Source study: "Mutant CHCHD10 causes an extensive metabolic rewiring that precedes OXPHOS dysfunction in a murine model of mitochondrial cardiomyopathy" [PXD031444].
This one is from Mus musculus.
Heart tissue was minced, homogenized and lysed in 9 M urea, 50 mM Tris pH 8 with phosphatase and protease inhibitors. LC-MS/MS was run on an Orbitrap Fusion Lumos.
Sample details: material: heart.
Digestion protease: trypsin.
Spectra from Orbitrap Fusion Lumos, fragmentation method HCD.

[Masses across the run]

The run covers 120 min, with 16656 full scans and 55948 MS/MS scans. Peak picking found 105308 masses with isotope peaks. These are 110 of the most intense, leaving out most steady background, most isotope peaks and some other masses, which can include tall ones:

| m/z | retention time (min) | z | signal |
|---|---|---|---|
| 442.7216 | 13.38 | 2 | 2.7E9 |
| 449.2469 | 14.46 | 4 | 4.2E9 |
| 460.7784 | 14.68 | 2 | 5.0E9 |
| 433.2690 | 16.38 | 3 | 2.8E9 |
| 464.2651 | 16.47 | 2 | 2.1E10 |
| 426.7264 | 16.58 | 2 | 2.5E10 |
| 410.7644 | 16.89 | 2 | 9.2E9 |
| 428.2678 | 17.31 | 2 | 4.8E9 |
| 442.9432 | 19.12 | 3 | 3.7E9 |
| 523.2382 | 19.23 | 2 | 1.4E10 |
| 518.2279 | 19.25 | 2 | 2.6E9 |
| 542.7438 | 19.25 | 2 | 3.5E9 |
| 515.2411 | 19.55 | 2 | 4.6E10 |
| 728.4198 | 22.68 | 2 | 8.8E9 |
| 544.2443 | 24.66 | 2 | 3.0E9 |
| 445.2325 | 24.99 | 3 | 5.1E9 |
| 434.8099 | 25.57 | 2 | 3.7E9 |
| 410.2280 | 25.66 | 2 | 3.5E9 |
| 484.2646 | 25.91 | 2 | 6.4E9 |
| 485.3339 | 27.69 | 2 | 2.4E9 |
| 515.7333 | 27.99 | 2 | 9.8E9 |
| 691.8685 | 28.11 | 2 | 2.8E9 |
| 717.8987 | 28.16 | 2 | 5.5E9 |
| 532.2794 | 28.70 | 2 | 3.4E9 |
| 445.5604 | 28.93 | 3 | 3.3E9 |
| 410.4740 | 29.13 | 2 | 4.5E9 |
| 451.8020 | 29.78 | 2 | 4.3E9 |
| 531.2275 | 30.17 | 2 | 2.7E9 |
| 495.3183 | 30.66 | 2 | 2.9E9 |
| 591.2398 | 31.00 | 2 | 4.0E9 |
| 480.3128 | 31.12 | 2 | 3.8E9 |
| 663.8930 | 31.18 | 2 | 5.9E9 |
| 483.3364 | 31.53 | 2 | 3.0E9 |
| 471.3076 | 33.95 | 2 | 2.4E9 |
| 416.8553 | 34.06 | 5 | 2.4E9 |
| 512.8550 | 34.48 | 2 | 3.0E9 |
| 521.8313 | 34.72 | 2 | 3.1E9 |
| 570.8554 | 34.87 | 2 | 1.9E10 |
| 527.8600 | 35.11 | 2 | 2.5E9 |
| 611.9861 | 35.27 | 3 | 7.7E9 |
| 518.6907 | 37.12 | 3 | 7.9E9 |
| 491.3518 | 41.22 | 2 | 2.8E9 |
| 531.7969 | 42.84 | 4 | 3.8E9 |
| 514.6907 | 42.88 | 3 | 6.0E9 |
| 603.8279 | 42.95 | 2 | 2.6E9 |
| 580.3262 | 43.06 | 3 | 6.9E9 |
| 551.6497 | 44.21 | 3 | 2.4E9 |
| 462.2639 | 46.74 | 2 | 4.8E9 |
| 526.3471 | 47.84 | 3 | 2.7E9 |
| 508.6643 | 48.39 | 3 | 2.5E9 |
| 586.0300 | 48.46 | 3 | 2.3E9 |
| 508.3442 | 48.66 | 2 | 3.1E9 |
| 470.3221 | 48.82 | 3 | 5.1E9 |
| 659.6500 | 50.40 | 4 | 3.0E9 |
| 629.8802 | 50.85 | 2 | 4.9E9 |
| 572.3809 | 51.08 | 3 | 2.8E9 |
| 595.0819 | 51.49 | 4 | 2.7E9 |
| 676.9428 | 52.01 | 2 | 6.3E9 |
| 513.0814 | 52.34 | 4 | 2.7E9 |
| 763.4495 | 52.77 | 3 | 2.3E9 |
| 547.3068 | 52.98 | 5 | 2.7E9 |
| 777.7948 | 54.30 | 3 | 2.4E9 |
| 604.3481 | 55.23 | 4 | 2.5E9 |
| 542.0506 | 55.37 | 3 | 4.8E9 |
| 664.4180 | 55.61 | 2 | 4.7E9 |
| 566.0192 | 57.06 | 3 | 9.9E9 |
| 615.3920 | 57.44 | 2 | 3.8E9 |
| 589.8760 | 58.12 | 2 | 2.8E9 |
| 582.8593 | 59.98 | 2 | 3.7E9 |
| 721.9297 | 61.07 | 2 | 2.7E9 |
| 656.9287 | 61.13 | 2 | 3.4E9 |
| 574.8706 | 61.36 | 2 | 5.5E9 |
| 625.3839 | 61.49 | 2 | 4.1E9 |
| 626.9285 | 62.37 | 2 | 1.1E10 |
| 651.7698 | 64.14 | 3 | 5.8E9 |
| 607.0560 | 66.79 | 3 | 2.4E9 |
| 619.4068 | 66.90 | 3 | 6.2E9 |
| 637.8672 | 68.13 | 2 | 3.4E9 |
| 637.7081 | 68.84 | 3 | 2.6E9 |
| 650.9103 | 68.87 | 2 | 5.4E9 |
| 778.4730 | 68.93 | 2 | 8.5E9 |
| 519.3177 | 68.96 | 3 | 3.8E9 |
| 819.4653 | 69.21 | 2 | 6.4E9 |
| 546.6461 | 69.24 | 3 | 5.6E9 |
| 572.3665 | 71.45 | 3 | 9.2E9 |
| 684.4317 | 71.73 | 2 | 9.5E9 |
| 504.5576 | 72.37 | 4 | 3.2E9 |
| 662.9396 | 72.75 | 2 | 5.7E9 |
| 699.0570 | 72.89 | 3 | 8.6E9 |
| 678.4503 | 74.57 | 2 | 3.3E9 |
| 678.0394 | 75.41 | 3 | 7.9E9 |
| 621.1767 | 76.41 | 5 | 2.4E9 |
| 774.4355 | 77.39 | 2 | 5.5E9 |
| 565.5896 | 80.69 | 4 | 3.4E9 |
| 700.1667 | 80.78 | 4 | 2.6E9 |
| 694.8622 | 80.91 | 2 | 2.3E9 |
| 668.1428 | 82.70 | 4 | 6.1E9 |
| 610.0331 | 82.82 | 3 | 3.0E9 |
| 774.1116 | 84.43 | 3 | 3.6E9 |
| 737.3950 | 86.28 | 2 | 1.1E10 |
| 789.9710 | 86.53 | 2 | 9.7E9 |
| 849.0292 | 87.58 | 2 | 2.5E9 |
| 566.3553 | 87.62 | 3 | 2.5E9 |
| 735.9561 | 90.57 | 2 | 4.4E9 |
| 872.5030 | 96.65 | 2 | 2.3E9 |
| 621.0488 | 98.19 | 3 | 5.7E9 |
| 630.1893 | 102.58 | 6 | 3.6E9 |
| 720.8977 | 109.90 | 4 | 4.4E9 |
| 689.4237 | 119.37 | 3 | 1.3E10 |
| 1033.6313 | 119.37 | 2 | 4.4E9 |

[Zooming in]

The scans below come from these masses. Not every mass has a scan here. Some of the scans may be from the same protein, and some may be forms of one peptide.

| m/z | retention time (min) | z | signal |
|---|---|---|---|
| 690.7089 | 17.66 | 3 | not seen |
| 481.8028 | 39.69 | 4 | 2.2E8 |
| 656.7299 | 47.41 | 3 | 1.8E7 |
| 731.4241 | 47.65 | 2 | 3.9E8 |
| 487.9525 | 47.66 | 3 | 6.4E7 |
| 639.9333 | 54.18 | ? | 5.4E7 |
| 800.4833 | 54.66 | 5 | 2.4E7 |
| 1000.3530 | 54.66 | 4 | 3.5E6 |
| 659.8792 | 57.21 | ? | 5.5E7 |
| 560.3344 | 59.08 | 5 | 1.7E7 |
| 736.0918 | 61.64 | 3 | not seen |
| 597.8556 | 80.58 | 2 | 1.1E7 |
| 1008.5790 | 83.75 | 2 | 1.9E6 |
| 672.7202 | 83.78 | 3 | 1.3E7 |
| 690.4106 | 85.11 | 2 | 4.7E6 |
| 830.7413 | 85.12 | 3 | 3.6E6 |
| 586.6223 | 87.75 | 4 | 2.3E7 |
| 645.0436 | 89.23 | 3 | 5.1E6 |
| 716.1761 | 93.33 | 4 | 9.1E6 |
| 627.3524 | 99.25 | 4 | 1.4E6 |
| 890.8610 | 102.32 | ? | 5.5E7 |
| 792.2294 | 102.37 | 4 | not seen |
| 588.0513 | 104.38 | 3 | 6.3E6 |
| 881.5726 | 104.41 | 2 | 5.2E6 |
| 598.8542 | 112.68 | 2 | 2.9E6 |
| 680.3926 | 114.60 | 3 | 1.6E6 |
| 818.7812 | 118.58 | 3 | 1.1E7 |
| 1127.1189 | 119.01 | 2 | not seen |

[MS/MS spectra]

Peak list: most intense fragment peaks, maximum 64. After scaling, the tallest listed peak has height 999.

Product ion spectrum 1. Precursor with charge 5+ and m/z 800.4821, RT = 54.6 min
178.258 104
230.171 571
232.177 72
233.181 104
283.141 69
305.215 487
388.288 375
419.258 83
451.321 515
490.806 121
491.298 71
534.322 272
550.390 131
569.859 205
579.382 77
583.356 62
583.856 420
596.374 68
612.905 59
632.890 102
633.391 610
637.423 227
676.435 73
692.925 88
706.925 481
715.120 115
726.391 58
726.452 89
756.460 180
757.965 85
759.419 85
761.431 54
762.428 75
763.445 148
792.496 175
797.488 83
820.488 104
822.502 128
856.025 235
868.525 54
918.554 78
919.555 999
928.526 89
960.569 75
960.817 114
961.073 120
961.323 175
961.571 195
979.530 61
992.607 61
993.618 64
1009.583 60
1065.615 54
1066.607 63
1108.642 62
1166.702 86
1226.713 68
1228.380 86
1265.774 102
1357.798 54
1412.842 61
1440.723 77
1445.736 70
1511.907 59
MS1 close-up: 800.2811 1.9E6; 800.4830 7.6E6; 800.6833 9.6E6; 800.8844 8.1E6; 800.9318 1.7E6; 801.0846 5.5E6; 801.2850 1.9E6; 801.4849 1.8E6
Top candidate: [TMTpro]-NK[TMTpro]ESVVFVQTDK[TMTpro]PVYK[TMTpro]PGQSVK[TMTpro]
Probability: 0.99
Runners-up: none found
From: Murinoglobulin-1 (Mug1, P28665) (or a close relative)
Peak identities:
* 283.141 = int. PGQ
* 305.215 = whole tag
* 419.258 = b1
* 451.321 = y1
* 490.806 = b3^2
* 534.322 = b4^2
* 550.390 = y2
* 583.856 = b5^2
* 596.374 = int. YK[TMTpro]
* 633.391 = b6^2
* 637.423 = y3
* 676.435 = y7^2
* 706.925 = b7^2
* 715.120 = y11^3
* 756.460 = b8^2
* 757.965 = y8^2
* 792.496 = int. K[TMTpro]PVY
* 820.488 = b9^2
* 822.502 = y5
* 856.025 = y10^2
* 919.555 = y6
* 928.526 = b11^2
* 1166.702 = b5
* 1265.774 = b6
* 1412.842 = b7
* 1511.907 = b8

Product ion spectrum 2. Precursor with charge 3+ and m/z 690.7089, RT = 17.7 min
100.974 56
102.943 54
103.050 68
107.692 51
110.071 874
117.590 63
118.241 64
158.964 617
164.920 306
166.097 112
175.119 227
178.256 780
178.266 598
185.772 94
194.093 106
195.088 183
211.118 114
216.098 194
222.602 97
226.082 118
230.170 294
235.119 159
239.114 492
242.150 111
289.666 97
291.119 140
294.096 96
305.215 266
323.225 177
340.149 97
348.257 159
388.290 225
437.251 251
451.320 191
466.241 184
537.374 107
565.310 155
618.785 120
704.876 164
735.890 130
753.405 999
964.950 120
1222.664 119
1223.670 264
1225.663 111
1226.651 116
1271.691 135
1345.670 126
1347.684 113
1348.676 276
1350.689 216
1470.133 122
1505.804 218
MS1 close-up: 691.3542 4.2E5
Top candidate: HTNLVPHGTEK[TMTpro]DVYR
Probability: 0.99
Runners-up: none found
From: Murinoglobulin-1 (Mug1, P28665)
Peak identities:
* 110.071 = Imm-H
* 175.119 = y1
* 211.118 = a2
* 239.114 = b2
* 305.215 = whole tag
* 437.251 = y3
* 466.241 = b4
* 565.310 = b5
* 704.876 = y9^2
* 753.405 = y10^2
* 1271.691 = y8
* 1505.804 = y10

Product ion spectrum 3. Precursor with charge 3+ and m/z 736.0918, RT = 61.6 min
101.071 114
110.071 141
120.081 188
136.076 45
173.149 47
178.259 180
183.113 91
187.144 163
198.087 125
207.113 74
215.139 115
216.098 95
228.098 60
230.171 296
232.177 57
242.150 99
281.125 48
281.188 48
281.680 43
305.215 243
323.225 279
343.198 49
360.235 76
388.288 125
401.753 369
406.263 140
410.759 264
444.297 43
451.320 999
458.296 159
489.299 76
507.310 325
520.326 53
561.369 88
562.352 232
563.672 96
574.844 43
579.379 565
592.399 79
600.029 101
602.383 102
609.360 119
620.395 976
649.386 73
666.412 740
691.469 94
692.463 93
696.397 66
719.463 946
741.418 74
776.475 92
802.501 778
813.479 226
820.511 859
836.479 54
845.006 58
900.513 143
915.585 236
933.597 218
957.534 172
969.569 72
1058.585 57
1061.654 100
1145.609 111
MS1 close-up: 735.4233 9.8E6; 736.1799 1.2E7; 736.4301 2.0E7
Top candidate: [TMTpro]-TTLVTIQSTGSFSQK[TMTpro]
Probability: 0.99
Runners-up: none found
From: Murinoglobulin-1 (Mug1, P28665)
Peak identities:
* 101.071 = Imm-Q
* 120.081 = Imm-F
* 187.144 = int. TL-CO
* 198.087 = int. QS-H2O
* 215.139 = int. TL
* 216.098 = int. QS
* 242.150 = int. IQ
* 281.680 = y2-NH3^2
* 305.215 = whole tag
* 343.198 = int. TIQ
* 406.263 = b1
* 451.320 = y1
* 489.299 = b2-H2O
* 507.310 = b2
* 561.369 = y2-H2O
* 562.352 = y2-NH3
* 579.379 = y2
* 592.399 = a3
* 602.383 = b3-H2O
* 620.395 = b3
* 649.386 = y3-NH3
* 666.412 = y3
* 691.469 = a4
* 719.463 = b4
* 802.501 = b5-H2O
* 813.479 = y4
* 820.511 = b5
* 900.513 = y5
* 915.585 = b6-H2O
* 933.597 = b6
* 957.534 = y6
* 1058.585 = y7
* 1061.654 = b7
* 1145.609 = y8

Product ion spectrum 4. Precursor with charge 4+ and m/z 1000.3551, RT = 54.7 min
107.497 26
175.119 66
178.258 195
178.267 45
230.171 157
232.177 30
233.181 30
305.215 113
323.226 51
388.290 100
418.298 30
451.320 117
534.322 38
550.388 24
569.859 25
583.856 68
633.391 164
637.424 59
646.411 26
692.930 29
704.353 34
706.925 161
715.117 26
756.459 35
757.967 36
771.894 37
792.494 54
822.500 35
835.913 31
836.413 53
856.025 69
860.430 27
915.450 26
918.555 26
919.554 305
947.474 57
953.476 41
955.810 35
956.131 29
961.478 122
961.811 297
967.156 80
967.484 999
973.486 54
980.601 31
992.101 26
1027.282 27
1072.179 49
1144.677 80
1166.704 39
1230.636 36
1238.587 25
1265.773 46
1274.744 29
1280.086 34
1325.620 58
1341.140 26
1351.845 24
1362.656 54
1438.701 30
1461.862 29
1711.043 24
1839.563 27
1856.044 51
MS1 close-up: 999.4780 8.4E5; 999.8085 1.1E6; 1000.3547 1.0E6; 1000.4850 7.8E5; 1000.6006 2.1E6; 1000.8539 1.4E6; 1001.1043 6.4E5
The same neutral mass as scan 1, at another charge and at about the same time. Recurring here: scan 1's y1, y2, y3, y5, y6, y8^2, y10^2 and y11^3.
Top candidate: [TMTpro]-NK[TMTpro]ESVVFVQTDK[TMTpro]PVYK[TMTpro]PGQSVK[TMTpro]
Probability: 0.99
Runners-up: none found
From: Murinoglobulin-1 (Mug1, P28665) (or a close relative)
Peak identities:
* 305.215 = whole tag
* 451.320 = y1
* 534.322 = b4^2
* 550.388 = y2
* 583.856 = b5^2
* 633.391 = b6^2
* 637.424 = y3
* 706.925 = b7^2
* 715.117 = y11^3
* 756.459 = b8^2
* 757.967 = y8^2
* 792.494 = int. K[TMTpro]PVY
* 822.500 = y5
* 856.025 = y10^2
* 919.554 = y6
* 980.601 = b3
* 1027.282 = b16^3
* 1072.179 = y11^2
* 1144.677 = b12^2
* 1166.704 = b5
* 1265.773 = b6
* 1351.845 = y7
* 1711.043 = y10
* 1856.044 = b11

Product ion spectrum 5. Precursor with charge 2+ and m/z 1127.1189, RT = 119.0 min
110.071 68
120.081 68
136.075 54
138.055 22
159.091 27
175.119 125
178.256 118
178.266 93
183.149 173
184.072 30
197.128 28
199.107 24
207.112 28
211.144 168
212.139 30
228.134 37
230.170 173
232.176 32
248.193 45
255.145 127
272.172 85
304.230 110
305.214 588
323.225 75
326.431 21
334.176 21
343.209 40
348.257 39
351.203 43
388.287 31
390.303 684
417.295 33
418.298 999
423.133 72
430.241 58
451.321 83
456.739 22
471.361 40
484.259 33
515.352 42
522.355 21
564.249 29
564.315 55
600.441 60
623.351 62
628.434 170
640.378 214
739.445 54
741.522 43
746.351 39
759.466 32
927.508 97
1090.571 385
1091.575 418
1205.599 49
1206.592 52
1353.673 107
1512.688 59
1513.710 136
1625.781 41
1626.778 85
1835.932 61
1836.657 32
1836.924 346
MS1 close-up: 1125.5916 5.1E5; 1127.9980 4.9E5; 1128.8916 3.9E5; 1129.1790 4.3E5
Top candidate: [TMTpro]-LPIIC[Carbamidomethyl]FDYGMVPISAPR
Probability: 0.90
Runners-up: none found
From: Murinoglobulin-1 (Mug1, P28665)
Peak identities:
* 120.081 = Imm-F
* 136.075 = Imm-Y
* 175.119 = y1
* 183.149 = int. PI-CO
* 197.128 = int. VP
* 211.144 = int. PI
* 255.145 = y2-NH3
* 272.172 = y2
* 305.214 = whole tag
* 343.209 = y3
* 390.303 = a1
* 418.298 = b1
* 423.133 = int. C[Carbamidomethyl]FD
* 430.241 = y4
* 484.259 = int. PIIC[Carbamidomethyl]
* 515.352 = b2
* 600.441 = a3
* 623.351 = y6-NH3
* 628.434 = b3
* 640.378 = y6
* 739.445 = y7
* 741.522 = b4
* 746.351 = int. PIIC[Carbamidomethyl]FD
* 927.508 = y9
* 1090.571 = y10
* 1091.575 = y10 13C
* 1205.599 = y11
* 1512.688 = y13
* 1625.781 = y14
* 1835.932 = y16

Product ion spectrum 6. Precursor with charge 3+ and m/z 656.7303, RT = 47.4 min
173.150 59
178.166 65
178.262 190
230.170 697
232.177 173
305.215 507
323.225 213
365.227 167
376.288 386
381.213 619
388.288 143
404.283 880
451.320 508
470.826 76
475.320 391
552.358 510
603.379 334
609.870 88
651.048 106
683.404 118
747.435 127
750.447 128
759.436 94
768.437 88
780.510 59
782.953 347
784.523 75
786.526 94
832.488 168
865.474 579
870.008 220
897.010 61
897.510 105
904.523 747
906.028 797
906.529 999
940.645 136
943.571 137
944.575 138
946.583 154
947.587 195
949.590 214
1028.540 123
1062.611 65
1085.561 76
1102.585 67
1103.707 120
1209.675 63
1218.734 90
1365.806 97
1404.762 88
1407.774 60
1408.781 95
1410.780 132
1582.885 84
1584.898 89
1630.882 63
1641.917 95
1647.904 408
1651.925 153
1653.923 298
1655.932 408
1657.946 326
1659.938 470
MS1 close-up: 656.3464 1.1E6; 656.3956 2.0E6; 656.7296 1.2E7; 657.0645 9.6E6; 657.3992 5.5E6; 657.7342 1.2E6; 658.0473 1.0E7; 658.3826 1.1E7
Top candidate: [TMTpro]-VAQFDYGK[TMTpro]K[TMTpro]
Probability: 0.99
Runners-up: none found
From: ATPase family AAA domain-containing protein 3A (Atad3a, Q925I1)
Peak identities:
* 305.215 = whole tag
* 376.288 = a1
* 404.283 = b1
* 451.320 = y1
* 470.826 = y3^2
* 475.320 = b2
* 552.358 = y4^2
* 603.379 = b3
* 609.870 = y5^2
* 651.048 = parent-NH3^3
* 683.404 = y6^2
* 747.435 = y7^2
* 750.447 = b4
* 759.436 = b8^2
* 782.953 = y8^2
* 865.474 = b5
* 940.645 = y3
* 1028.540 = b6
* 1085.561 = b7
* 1103.707 = y4
* 1218.734 = y5
* 1365.806 = y6

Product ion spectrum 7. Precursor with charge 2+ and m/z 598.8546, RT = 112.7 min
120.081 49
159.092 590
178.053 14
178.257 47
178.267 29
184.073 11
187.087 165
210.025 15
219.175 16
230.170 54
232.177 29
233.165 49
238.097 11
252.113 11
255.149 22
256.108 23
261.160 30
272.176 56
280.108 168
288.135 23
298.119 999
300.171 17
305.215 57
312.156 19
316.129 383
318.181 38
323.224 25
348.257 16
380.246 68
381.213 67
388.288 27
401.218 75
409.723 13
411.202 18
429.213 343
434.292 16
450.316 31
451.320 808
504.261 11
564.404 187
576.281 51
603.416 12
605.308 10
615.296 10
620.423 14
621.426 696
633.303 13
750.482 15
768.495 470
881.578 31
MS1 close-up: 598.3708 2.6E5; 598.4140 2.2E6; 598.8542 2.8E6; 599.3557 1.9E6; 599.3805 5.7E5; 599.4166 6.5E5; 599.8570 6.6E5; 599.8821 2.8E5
Top candidate: [Acetyl]-SWLFGIK[TMTpro]
Probability: 0.99
Runners-up: none found
From: ATPase family AAA domain-containing protein 3A (Atad3a, Q925I1)
Peak identities:
* 120.081 = Imm-F
* 159.092 = Imm-W
* 233.165 = int. LF-CO
* 261.160 = int. LF
* 272.176 = int. WL-CO
* 288.135 = a2
* 298.119 = b2-H2O
* 300.171 = int. WL
* 305.215 = whole tag
* 316.129 = b2
* 318.181 = int. LFG
* 401.218 = a3
* 411.202 = b3-H2O
* 429.213 = b3
* 434.292 = y1-NH3
* 451.320 = y1
* 504.261 = int. WLFG
* 564.404 = y2
* 576.281 = b4
* 603.416 = y3-H2O
* 605.308 = a5
* 615.296 = b5-H2O
* 621.426 = y3
* 633.303 = b5
* 750.482 = y4-H2O
* 768.495 = y4
* 881.578 = y5

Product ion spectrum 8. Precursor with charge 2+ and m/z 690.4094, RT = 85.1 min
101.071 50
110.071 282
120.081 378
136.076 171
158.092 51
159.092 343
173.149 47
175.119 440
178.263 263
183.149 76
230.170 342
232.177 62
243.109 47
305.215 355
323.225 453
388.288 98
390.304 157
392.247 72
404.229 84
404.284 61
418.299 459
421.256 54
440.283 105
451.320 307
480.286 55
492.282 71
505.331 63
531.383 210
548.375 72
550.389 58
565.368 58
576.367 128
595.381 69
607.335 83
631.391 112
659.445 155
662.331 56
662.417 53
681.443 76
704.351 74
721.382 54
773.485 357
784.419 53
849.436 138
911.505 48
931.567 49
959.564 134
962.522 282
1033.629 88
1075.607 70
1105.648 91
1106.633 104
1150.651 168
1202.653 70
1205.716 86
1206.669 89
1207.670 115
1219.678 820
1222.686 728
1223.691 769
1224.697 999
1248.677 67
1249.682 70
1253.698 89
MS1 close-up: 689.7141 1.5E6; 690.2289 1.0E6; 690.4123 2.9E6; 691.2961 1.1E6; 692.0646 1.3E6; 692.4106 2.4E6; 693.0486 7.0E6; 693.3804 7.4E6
Top candidate: [TMTpro]-LIQNWFVR
Probability: 0.99
Runners-up: none found
From: Threonine synthase-like 1 (Thnsl1, Q8BH55)
Peak identities:
* 101.071 = Imm-Q
* 120.081 = Imm-F
* 158.092 = y1-NH3
* 159.092 = Imm-W
* 175.119 = y1
* 305.215 = whole tag
* 390.304 = a1
* 404.229 = y3-NH3
* 418.299 = b1
* 421.256 = y3
* 531.383 = b2
* 607.335 = y4
* 659.445 = b3
* 704.351 = y5-NH3
* 721.382 = y5
* 773.485 = b4
* 849.436 = y6
* 931.567 = a5
* 959.564 = b5
* 962.522 = y7
* 1106.633 = b6

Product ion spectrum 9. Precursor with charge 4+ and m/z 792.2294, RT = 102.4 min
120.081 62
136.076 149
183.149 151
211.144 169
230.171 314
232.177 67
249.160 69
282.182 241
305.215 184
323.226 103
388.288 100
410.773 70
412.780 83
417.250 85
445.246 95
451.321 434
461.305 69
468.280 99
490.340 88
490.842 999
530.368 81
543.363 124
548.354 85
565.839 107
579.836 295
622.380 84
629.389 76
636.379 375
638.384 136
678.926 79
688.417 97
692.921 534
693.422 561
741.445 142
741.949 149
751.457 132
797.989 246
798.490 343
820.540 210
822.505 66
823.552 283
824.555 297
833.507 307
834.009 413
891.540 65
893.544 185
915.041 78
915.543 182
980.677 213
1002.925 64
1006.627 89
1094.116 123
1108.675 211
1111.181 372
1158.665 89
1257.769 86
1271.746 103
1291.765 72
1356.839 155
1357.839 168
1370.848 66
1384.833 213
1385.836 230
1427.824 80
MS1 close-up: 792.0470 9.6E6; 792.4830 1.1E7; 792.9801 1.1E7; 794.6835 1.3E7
Top candidate: [TMTpro]-MLRPLNELLPLAYIEDPK[TMTpro]K[TMTpro]
Probability: 0.99
Runners-up: none found
From: Murinoglobulin-1 (Mug1, P28665)
Peak identities:
* 136.076 = Imm-Y
* 183.149 = int. PL-CO
* 211.144 = int. PL
* 282.182 = int. PLA
* 305.215 = whole tag
* 445.246 = int. PLAY
* 451.321 = y1
* 490.842 = y3^2
* 548.354 = y4^2
* 579.836 = b7^2
* 636.379 = b8^2
* 688.417 = b3-NH3
* 692.921 = b9^2
* 693.422 = b9^2 13C
* 741.445 = b10^2
* 741.949 = y7-H2O^2
* 797.989 = b11^2
* 798.490 = b11^2 13C
* 833.507 = b12^2
* 834.009 = y9-H2O^2
* 891.540 = y10^2
* 915.041 = b13^2
* 980.677 = y3
* 1158.665 = b7
* 1271.746 = b8
* 1356.839 = a9
* 1357.839 = a9 13C
* 1384.833 = b9
* 1385.836 = b9 13C
Likely co-fragmented peptide: [TMTpro]-YGLLAAILGDK[TMTpro]TTK[TMTpro] (3+, m/z 792.82): b3 638.384, b5 822.505, b6 893.544, b7 1006.627, y6 1257.769, b10 1291.765, y7 1370.848

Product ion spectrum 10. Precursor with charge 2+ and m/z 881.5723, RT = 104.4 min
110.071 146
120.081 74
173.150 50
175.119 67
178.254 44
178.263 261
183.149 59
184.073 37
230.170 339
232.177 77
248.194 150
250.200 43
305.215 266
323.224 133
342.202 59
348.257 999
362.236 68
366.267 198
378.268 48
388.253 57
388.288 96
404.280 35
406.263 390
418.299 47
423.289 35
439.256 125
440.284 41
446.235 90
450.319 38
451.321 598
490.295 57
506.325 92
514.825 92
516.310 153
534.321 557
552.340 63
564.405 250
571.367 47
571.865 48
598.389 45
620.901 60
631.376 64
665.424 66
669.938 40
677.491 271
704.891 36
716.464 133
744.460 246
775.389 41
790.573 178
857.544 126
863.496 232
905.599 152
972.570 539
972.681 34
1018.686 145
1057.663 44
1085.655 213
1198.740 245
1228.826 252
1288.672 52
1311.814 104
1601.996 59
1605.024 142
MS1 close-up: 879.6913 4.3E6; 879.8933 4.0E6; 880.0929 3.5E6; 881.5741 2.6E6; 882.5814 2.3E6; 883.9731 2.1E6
Top candidate: [TMTpro]-TQPILDILLK[TMTpro]
Probability: 0.99
Runners-up: none found
From: Calcium-binding protein 39 (Cab39, Q06138)
Peak identities:
* 305.215 = whole tag
* 342.202 = int. ILD
* 378.268 = a1
* 406.263 = b1
* 439.256 = int. PILD
* 451.321 = y1
* 506.325 = a2
* 516.310 = b2-H2O
* 534.321 = b2
* 552.340 = int. PILDI
* 564.405 = y2
* 631.376 = b3
* 665.424 = int. PILDIL
* 669.938 = y9-H2O^2
* 677.491 = y3
* 716.464 = a4
* 744.460 = b4
* 790.573 = y4
* 857.544 = b5
* 905.599 = y5
* 972.570 = b6
* 1018.686 = y6
* 1057.663 = a7
* 1085.655 = b7
* 1198.740 = b8
* 1228.826 = y8
* 1311.814 = b9

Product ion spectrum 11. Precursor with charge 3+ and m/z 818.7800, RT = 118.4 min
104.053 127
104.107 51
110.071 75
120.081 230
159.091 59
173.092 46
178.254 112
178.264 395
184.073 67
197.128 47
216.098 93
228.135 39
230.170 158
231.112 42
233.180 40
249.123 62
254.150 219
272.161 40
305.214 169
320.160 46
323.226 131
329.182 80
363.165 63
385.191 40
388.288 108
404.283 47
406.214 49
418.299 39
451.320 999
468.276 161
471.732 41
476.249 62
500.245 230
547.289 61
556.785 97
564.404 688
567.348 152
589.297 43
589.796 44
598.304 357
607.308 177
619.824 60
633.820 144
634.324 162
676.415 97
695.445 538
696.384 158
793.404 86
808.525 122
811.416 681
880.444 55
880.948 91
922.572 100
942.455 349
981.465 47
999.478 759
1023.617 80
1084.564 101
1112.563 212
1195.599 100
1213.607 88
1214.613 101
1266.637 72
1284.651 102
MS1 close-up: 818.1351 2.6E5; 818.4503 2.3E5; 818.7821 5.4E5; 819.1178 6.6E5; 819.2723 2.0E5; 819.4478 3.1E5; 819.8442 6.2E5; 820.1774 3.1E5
Top candidate: [TMTpro]-YVEDMGLTAFTNLMIK[TMTpro]
Probability: 0.99
Runners-up: none found
From: Murinoglobulin-1 (Mug1, P28665)
Peak identities:
* 104.053 = Imm-M
* 120.081 = Imm-F
* 173.092 = int. TA
* 216.098 = int. TN
* 228.135 = int. NL
* 231.112 = int. FT-H2O
* 249.123 = int. FT
* 254.150 = int. GLT-H2O
* 272.161 = int. GLT
* 305.214 = whole tag
* 320.160 = int. TAF
* 329.182 = int. TNL
* 363.165 = int. FTN
* 451.320 = y1
* 468.276 = b1
* 476.249 = int. FTNL
* 564.404 = y2
* 567.348 = b2
* 695.445 = y3
* 696.384 = b3
* 793.404 = b4-H2O
* 808.525 = y4
* 811.416 = b4
* 922.572 = y5
* 942.455 = b5
* 981.465 = b6-H2O
* 999.478 = b6
* 1023.617 = y6
* 1084.564 = a7
* 1112.563 = b7
* 1195.599 = b8-H2O
* 1213.607 = b8
* 1214.613 = b8 13C
* 1266.637 = b9-H2O
* 1284.651 = b9

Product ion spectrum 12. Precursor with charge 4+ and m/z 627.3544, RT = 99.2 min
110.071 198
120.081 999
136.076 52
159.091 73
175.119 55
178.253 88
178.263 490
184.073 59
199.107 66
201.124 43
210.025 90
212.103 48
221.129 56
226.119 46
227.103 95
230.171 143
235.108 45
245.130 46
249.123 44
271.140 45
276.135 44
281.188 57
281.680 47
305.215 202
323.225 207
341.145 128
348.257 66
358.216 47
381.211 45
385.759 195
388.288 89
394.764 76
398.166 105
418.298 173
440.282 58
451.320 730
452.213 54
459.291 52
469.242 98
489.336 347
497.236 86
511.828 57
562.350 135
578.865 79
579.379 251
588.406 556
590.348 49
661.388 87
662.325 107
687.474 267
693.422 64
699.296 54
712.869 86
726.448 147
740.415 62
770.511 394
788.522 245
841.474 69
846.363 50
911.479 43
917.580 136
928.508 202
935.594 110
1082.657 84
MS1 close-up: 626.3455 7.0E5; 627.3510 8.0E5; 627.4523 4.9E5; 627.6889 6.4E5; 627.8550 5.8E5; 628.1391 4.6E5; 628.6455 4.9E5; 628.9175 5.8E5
Top candidate: [TMTpro]-IAVVTFFPENGVSDFQK[TMTpro]
Probability: 0.99
Runners-up: none found
From: Threonine synthase-like 1 (Thnsl1, Q8BH55)
Peak identities:
* 120.081 = Imm-F
* 199.107 = int. PE-CO
* 201.124 = int. VT
* 221.129 = int. TF-CO
* 227.103 = int. PE
* 245.130 = int. FP
* 249.123 = int. TF
* 271.140 = int. NGV
* 276.135 = int. FQ
* 281.680 = y2-NH3^2
* 305.215 = whole tag
* 341.145 = int. PEN
* 398.166 = int. PENG
* 418.298 = b1
* 451.320 = y1
* 489.336 = b2
* 497.236 = int. PENGV
* 562.350 = y2-NH3
* 579.379 = y2
* 588.406 = b3
* 687.474 = b4
* 712.869 = y10^2
* 726.448 = y3
* 770.511 = b5-H2O
* 788.522 = b5
* 841.474 = y4
* 911.479 = y5-NH3
* 917.580 = b6-H2O
* 928.508 = y5
* 935.594 = b6
* 1082.657 = b7

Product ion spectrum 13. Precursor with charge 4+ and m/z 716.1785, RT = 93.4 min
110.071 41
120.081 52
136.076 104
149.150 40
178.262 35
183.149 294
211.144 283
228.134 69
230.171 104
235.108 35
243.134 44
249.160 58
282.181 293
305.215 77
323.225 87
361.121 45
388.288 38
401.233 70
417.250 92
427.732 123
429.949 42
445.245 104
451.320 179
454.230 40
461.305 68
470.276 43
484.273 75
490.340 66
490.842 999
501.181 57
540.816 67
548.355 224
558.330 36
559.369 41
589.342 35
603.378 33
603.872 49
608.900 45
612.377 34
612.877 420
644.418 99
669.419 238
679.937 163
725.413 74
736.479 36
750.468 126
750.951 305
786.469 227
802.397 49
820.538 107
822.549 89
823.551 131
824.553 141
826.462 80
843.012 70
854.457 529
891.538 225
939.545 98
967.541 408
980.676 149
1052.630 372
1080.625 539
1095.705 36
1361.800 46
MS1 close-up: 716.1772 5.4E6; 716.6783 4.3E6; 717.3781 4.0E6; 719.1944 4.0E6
Against scan 9, the neutral mass is about 304.20 Da lighter. Recurring here: that scan's y1, y3, y3^2, y4^2 and y10^2. Shifted by that mass, divided by the ion's charge: scan 9's b7 to 854.457, b7^2 to 427.732, b8 to 967.541, b8^2 to 484.273, b9 to 1080.625.
Top candidate: MLRPLNELLPLAYIEDPK[TMTpro]K[TMTpro]
Probability: 0.99
Runners-up: none found
From: Murinoglobulin-1 (Mug1, P28665)
Peak identities:
* 136.076 = Imm-Y
* 183.149 = int. PL-CO
* 211.144 = int. PL
* 228.134 = int. LN
* 235.108 = int. AY
* 243.134 = int. EL
* 282.181 = int. PLA
* 305.215 = whole tag
* 401.233 = b3
* 427.732 = b7^2
* 445.245 = int. PLAY
* 451.320 = y1
* 454.230 = int. PLNE
* 484.273 = b8^2
* 490.842 = y3^2
* 540.816 = b9^2
* 548.355 = y4^2
* 558.330 = int. PLAYI
* 589.342 = b10^2
* 603.872 = y5-H2O^2
* 612.877 = y5^2
* 669.419 = y6^2
* 725.413 = b6
* 750.951 = y7^2
* 786.469 = y8^2
* 826.462 = a7
* 843.012 = y9^2
* 854.457 = b7
* 891.538 = y10^2
* 939.545 = a8
* 967.541 = b8
* 980.676 = y3
* 1052.630 = a9
* 1080.625 = b9
* 1095.705 = y4
* 1361.800 = b12

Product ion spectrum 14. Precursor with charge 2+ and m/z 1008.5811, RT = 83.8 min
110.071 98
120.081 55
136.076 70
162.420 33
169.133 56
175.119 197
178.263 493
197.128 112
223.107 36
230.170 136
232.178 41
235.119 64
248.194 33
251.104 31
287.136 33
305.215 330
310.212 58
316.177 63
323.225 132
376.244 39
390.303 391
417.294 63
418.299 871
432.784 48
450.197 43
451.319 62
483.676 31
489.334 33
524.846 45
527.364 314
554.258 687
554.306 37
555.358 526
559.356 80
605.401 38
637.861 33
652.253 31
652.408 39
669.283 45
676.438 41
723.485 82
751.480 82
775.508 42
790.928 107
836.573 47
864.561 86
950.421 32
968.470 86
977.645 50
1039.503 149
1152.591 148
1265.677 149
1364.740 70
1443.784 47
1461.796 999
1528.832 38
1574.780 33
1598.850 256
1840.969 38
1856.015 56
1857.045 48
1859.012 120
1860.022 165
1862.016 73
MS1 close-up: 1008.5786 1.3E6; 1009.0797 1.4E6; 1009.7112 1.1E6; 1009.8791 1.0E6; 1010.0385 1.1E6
Top candidate: [TMTpro]-LHPVILASIVDSYER
Probability: 0.99
Runners-up: none found
From: Eukaryotic translation initiation factor 3 subunit F (Eif3f, Q9DCH4)
Peak identities:
* 110.071 = Imm-H
* 136.076 = Imm-Y
* 169.133 = int. PV-CO
* 175.119 = y1
* 197.128 = int. PV
* 223.107 = int. SY-CO
* 235.119 = int. HP
* 251.104 = int. SY
* 287.136 = y2-NH3
* 305.215 = whole tag
* 310.212 = int. PVI
* 390.303 = a1
* 418.299 = b1
* 450.197 = y3-NH3
* 524.846 = b7^2
* 527.364 = a2
* 554.258 = y4
* 555.358 = b2
* 559.356 = b8-H2O^2
* 652.253 = y5-NH3
* 652.408 = b3
* 669.283 = y5
* 723.485 = a4
* 751.480 = b4
* 790.928 = y14-H2O^2
* 836.573 = a5
* 864.561 = b5
* 968.470 = y8
* 977.645 = b6
* 1039.503 = y9
* 1152.591 = y10
* 1265.677 = y11
* 1364.740 = y12
* 1443.784 = y13-H2O
* 1461.796 = y13
* 1598.850 = y14

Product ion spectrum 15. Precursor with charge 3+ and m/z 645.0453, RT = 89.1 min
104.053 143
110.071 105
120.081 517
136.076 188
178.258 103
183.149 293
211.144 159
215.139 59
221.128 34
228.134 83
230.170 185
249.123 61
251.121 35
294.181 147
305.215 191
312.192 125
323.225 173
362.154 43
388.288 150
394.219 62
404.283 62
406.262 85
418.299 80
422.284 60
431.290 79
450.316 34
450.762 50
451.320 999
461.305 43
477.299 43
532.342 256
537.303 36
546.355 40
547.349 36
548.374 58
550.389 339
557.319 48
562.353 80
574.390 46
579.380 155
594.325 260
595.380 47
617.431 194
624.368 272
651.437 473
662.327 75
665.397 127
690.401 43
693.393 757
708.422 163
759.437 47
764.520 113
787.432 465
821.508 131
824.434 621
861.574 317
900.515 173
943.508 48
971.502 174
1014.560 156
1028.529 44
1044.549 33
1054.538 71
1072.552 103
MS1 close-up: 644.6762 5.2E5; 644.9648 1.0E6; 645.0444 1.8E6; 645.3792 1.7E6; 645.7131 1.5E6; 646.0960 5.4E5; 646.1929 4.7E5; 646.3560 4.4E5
Top candidate: [TMTpro]-TMGVMFTPLTVK[TMTpro]
Probability: 0.99
Runners-up: none found
From: Eukaryotic translation initiation factor 3 subunit F (Eif3f, Q9DCH4)
Peak identities:
* 104.053 = Imm-M
* 120.081 = Imm-F
* 183.149 = int. PL-CO
* 211.144 = int. PL
* 215.139 = int. LT
* 221.128 = int. FT-CO
* 249.123 = int. FT
* 294.181 = int. TPL-H2O
* 305.215 = whole tag
* 312.192 = int. TPL
* 406.262 = b1
* 422.284 = y5-H2O^2
* 431.290 = y5^2
* 451.320 = y1
* 537.303 = b2
* 550.389 = y2
* 594.325 = b3
* 651.437 = y3
* 665.397 = a4
* 690.401 = y10-NH3^2
* 693.393 = b4
* 764.520 = y4
* 824.434 = b5
* 861.574 = y5
* 943.508 = a6
* 971.502 = b6
* 1044.549 = a7
* 1054.538 = b7-H2O
* 1072.552 = b7
Likely co-fragmented peptide: [TMTpro]-ATFYLNVLEQK[TMTpro] (3+, m/z 645.38): b2 477.299, y2 579.380, b3 624.368, y3 708.422, b4 787.432, y4 821.508, b5 900.515, b6 1014.560

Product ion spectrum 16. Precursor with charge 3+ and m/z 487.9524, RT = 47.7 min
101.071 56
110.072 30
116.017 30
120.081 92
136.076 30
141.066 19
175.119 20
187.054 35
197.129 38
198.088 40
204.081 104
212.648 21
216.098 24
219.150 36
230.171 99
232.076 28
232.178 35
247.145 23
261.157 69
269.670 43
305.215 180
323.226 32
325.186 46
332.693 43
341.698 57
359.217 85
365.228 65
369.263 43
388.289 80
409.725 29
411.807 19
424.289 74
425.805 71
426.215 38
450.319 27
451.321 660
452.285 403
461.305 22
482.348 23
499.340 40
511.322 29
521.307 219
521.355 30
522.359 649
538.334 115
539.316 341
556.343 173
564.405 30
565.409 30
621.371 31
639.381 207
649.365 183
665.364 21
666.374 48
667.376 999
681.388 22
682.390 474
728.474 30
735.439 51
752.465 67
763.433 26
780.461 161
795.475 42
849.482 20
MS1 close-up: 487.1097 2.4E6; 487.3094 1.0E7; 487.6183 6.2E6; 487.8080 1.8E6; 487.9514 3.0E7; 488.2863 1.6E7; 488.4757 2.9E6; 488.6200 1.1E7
Top candidate: [TMTpro]-FSQIC[Carbamidomethyl]AK[TMTpro]
Probability: 0.99
Runners-up: none found
From: ATP synthase F(1) complex subunit epsilon, mitochondrial (Atp5f1e, P56382)
Peak identities:
* 101.071 = Imm-Q
* 120.081 = Imm-F
* 198.088 = int. SQ-H2O
* 204.081 = int. C[Carbamidomethyl]A-CO
* 216.098 = int. SQ
* 232.076 = int. C[Carbamidomethyl]A
* 305.215 = whole tag
* 341.698 = y3^2
* 424.289 = a1
* 451.321 = y1
* 452.285 = b1
* 511.322 = a2
* 521.307 = b2-H2O
* 522.359 = y2
* 539.316 = b2
* 639.381 = a3
* 649.365 = b3-H2O
* 665.364 = y3-NH3
* 667.376 = b3
* 682.390 = y3
* 752.465 = a4
* 763.433 = b4-NH3
* 780.461 = b4
* 795.475 = y4

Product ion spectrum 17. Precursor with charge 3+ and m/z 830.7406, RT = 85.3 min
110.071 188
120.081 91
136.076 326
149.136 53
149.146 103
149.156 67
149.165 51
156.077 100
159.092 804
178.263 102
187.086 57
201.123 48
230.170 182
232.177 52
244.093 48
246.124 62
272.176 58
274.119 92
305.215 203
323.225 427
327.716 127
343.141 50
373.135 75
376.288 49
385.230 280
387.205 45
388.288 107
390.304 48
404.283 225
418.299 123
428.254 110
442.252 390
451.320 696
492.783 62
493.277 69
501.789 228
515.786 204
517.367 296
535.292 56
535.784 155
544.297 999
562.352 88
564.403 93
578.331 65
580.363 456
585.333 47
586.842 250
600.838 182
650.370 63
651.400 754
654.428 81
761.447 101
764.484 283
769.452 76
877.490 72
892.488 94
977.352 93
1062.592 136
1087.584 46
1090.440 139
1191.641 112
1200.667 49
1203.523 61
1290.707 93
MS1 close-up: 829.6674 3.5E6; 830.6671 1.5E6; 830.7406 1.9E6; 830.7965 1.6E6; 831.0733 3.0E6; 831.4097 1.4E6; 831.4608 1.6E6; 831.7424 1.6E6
Top candidate: LSEDQEDC[Carbamidomethyl]ILYSSWLAEK[TMTpro]
Probability: 0.90
Runners-up: none found
From: Murinoglobulin-1 (Mug1, P28665)
Peak identities:
* 136.076 = Imm-Y
* 159.092 = Imm-W
* 201.123 = b2
* 305.215 = whole tag
* 373.135 = int. EDQ
* 387.205 = int. C[Carbamidomethyl]IL
* 451.320 = y1
* 562.352 = y2-H2O
* 580.363 = y2
* 651.400 = y3
* 764.484 = y4
* 977.352 = b8
* 1090.440 = b9
* 1203.523 = b10

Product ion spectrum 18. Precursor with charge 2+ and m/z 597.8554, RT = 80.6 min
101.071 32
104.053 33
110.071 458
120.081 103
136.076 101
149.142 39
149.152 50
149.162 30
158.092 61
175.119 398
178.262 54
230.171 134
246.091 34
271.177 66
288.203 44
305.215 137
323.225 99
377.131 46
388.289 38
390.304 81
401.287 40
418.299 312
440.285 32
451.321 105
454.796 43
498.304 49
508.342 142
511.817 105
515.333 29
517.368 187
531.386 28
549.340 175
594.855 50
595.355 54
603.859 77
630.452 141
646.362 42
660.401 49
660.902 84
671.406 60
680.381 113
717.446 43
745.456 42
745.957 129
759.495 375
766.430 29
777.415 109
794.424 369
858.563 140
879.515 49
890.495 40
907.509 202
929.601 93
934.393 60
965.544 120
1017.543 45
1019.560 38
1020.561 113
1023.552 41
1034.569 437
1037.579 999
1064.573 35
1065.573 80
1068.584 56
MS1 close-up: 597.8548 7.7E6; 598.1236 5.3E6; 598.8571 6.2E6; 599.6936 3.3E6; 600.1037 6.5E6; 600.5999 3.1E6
Top candidate: [TMTpro]-LMMNLLR
Probability: 0.99
Runners-up: none found
From: Calcium-binding protein 39 (Cab39, Q06138) (or a close relative)
Peak identities:
* 104.053 = Imm-M
* 158.092 = y1-NH3
* 175.119 = y1
* 271.177 = y2-NH3
* 288.203 = y2
* 305.215 = whole tag
* 377.131 = int. MMN
* 390.304 = a1
* 401.287 = y3
* 418.299 = b1
* 498.304 = y4-NH3
* 515.333 = y4
* 549.340 = b2
* 680.381 = b3
* 766.430 = a4
* 777.415 = y6
* 794.424 = b4
* 879.515 = a5
* 907.509 = b5

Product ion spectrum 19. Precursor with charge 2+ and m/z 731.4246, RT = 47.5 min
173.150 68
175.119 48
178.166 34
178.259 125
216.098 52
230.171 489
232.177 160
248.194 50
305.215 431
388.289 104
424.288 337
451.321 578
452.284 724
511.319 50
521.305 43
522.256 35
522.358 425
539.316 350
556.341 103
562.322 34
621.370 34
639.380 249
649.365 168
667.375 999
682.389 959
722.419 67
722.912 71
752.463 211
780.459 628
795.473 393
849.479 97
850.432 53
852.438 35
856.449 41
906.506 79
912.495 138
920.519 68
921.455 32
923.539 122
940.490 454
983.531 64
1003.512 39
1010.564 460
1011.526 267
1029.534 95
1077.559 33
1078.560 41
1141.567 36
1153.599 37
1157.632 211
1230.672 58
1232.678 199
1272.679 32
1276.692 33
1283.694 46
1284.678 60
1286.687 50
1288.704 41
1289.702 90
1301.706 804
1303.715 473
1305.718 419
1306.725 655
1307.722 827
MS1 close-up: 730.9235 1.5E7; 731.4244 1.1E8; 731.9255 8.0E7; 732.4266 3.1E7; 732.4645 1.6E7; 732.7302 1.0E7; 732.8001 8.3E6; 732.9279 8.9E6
The same neutral mass as scan 16, at another charge and at about the same time. Shared peaks include scan 16's b1, b2, b3, b4, y1, y2, y3 and y4.
Top candidate: [TMTpro]-FSQIC[Carbamidomethyl]AK[TMTpro]
Probability: 0.99
Runners-up: none found
From: ATP synthase F(1) complex subunit epsilon, mitochondrial (Atp5f1e, P56382)
Peak identities:
* 216.098 = int. SQ
* 305.215 = whole tag
* 424.288 = a1
* 451.321 = y1
* 452.284 = b1
* 511.319 = a2
* 521.305 = b2-H2O
* 522.358 = y2
* 539.316 = b2
* 639.380 = a3
* 649.365 = b3-H2O
* 667.375 = b3
* 682.389 = y3
* 722.419 = parent-H2O^2
* 722.912 = parent-NH3^2
* 752.463 = a4
* 780.459 = b4
* 795.473 = y4
* 906.506 = y5-NH3
* 912.495 = a5
* 923.539 = y5
* 940.490 = b5
* 983.531 = a6
* 1010.564 = y6
* 1011.526 = b6

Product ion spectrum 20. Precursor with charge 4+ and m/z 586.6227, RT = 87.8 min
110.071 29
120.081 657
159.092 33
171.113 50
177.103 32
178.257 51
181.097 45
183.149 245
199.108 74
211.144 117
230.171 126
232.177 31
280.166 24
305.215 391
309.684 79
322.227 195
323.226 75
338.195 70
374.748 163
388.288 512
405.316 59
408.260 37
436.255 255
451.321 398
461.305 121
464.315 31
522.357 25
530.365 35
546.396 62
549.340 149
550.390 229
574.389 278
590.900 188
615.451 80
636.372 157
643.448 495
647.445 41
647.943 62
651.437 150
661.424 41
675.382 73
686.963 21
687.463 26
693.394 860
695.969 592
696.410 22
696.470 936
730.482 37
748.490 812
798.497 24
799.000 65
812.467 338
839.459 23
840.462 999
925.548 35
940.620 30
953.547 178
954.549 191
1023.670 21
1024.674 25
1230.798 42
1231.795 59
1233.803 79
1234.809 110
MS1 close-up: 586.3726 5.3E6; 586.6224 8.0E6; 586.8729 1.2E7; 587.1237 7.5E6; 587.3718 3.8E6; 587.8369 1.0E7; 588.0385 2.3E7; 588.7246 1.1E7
Top candidate: [TMTpro]-MLSGFIPLK[TMTpro]PTVK[TMTpro]
Probability: 0.99
Runners-up: none found
From: Murinoglobulin-1 (Mug1, P28665) (or a close relative)
Peak identities:
* 120.081 = Imm-F
* 171.113 = int. PT-CO
* 181.097 = int. PT-H2O
* 183.149 = int. IP-CO
* 199.108 = int. PT
* 211.144 = int. IP
* 305.215 = whole tag
* 374.748 = y4^2
* 408.260 = a1
* 436.255 = b1
* 451.321 = y1
* 464.315 = y7^3
* 530.365 = int. K[TMTpro]P
* 546.396 = int. LK[TMTpro]
* 549.340 = b2
* 550.390 = y2
* 590.900 = y5^2
* 636.372 = b3
* 643.448 = int. PLK[TMTpro]
* 647.445 = y6^2
* 647.943 = y6^2 13C
* 651.437 = y3
* 675.382 = b4-H2O
* 686.963 = y7-H2O^2
* 687.463 = y7-H2O^2 13C
* 693.394 = b4
* 695.969 = y7^2
* 696.470 = y7^2 13C
* 730.482 = y4-H2O
* 748.490 = y4
* 798.497 = b9^2
* 812.467 = a5
* 840.462 = b5
* 925.548 = a6
* 940.620 = int. PLK[TMTpro]PTV
* 953.547 = b6
* 954.549 = b6 13C

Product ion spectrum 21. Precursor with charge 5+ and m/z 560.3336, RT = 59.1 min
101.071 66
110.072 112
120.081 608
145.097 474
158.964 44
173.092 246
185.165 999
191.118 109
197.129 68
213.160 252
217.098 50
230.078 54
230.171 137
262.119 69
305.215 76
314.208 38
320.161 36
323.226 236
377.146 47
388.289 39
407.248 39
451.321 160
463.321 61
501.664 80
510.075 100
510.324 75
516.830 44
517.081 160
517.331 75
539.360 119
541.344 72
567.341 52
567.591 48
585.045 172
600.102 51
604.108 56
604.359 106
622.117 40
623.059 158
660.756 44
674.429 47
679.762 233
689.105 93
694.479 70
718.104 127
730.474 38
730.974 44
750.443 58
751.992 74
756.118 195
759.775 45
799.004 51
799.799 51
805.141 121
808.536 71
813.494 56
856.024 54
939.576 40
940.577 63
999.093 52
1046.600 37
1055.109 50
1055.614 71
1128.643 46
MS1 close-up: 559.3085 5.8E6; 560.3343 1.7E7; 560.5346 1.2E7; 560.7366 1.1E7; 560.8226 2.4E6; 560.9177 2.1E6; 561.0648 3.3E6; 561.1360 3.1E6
Top candidate: no reliable match

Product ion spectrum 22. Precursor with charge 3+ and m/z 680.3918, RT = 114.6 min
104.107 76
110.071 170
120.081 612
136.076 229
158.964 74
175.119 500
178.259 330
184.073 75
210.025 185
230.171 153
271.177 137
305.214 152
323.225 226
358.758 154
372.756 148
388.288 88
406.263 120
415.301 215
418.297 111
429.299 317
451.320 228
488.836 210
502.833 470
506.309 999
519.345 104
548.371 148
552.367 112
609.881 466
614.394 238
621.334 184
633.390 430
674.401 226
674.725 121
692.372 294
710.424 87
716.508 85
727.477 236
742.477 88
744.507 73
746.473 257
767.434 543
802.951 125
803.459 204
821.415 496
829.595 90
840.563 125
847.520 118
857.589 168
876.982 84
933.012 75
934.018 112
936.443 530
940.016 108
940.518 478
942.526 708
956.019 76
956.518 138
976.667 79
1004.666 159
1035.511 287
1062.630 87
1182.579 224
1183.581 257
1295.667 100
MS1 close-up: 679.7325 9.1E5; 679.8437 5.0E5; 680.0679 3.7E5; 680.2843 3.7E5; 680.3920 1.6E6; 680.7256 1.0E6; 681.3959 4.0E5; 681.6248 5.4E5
Top candidate: [TMTpro]-RGLLLFVDEADAFLR
Probability: 0.99
Runners-up: none found
From: ATPase family AAA domain-containing protein 3A (Atad3a, Q925I1)
Peak identities:
* 120.081 = Imm-F
* 175.119 = y1
* 271.177 = y2-NH3
* 305.214 = whole tag
* 372.756 = b4^2
* 429.299 = b5^2
* 502.833 = b6^2
* 506.309 = y4
* 552.367 = b7^2
* 609.881 = b8^2
* 614.394 = b3-NH3
* 621.334 = y5
* 674.401 = b9^2
* 692.372 = y6
* 716.508 = a4
* 727.477 = b4-NH3
* 744.507 = b4
* 767.434 = b11^2
* 802.951 = b12^2
* 803.459 = b12^2 13C
* 821.415 = y7
* 829.595 = a5
* 840.563 = b5-NH3
* 857.589 = b5
* 936.443 = y8
* 976.667 = a6
* 1004.666 = b6
* 1035.511 = y9
* 1182.579 = y10
* 1183.581 = y10 13C
* 1295.667 = y11

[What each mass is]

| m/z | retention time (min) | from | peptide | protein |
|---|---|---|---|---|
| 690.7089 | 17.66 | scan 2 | HTNLVPHGTEK[TMTpro]DVYR | Mug1 |
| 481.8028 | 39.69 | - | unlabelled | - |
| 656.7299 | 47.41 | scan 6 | [TMTpro]-VAQFDYGK[TMTpro]K[TMTpro] | Atad3a |
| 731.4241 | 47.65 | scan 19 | [TMTpro]-FSQIC[Carbamidomethyl]AK[TMTpro] | Atp5f1e |
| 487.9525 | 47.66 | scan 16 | [TMTpro]-FSQIC[Carbamidomethyl]AK[TMTpro] | Atp5f1e |
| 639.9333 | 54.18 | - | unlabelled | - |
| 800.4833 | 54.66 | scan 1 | [TMTpro]-NK[TMTpro]ESVVFVQTDK[TMTpro]PVYK[TMTpro]PGQSVK[TMTpro] | Mug1 (or a close relative) |
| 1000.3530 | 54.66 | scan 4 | [TMTpro]-NK[TMTpro]ESVVFVQTDK[TMTpro]PVYK[TMTpro]PGQSVK[TMTpro] | Mug1 (or a close relative) |
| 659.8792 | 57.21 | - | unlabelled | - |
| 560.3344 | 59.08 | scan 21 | unlabelled | - |
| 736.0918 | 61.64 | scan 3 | [TMTpro]-TTLVTIQSTGSFSQK[TMTpro] | Mug1 |
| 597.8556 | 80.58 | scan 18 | [TMTpro]-LMMNLLR | Cab39 (or a close relative) |
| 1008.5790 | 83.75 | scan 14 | [TMTpro]-LHPVILASIVDSYER | Eif3f |
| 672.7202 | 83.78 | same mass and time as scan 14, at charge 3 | [TMTpro]-LHPVILASIVDSYER | Eif3f |
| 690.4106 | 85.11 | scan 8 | [TMTpro]-LIQNWFVR | Thnsl1 |
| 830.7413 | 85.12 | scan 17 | LSEDQEDC[Carbamidomethyl]ILYSSWLAEK[TMTpro] | Mug1 |
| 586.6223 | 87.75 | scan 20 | [TMTpro]-MLSGFIPLK[TMTpro]PTVK[TMTpro] | Mug1 (or a close relative) |
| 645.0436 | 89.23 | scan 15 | [TMTpro]-TMGVMFTPLTVK[TMTpro] | Eif3f |
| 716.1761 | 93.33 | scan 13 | MLRPLNELLPLAYIEDPK[TMTpro]K[TMTpro] | Mug1 |
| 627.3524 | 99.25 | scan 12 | [TMTpro]-IAVVTFFPENGVSDFQK[TMTpro] | Thnsl1 |
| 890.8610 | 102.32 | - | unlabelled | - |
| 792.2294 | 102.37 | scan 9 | [TMTpro]-MLRPLNELLPLAYIEDPK[TMTpro]K[TMTpro] | Mug1 |
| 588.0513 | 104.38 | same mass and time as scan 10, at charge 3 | [TMTpro]-TQPILDILLK[TMTpro] | Cab39 |
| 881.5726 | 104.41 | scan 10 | [TMTpro]-TQPILDILLK[TMTpro] | Cab39 |
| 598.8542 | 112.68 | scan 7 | [Acetyl]-SWLFGIK[TMTpro] | Atad3a |
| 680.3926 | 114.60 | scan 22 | [TMTpro]-RGLLLFVDEADAFLR | Atad3a |
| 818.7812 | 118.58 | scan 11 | [TMTpro]-YVEDMGLTAFTNLMIK[TMTpro] | Mug1 |
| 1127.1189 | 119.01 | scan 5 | [TMTpro]-LPIIC[Carbamidomethyl]FDYGMVPISAPR | Mug1 |

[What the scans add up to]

- Scans 1, 2, 3, 4, 5, 9, 11, 13, 17 and 20: 8 peptides of Murinoglobulin-1 (Mug1, P28665). These scans cover residues 124-145, 154-172, 627-692, 1277-1291 and 1387-1399 of its 1476 residues. 2 of the peptides could also come from a close relative.
- Scans 6, 7 and 22: 3 peptides of ATPase family AAA domain-containing protein 3A (Atad3a, Q925I1). These scans cover residues 2-8, 403-417 and 505-513 of its 591 residues.
- Scans 8 and 12: 2 peptides of Threonine synthase-like 1 (Thnsl1, Q8BH55). These scans cover residues 401-417 and 737-744 of its 747 residues.
- Scans 10 and 18: 2 peptides of Calcium-binding protein 39 (Cab39, Q06138). These scans cover residues 258-264 and 288-297 of its 341 residues. 1 of the peptides could also come from a close relative.
- Scans 14 and 15: 2 peptides of Eukaryotic translation initiation factor 3 subunit F (Eif3f, Q9DCH4). These scans cover residues 98-112 and 231-242 of its 361 residues.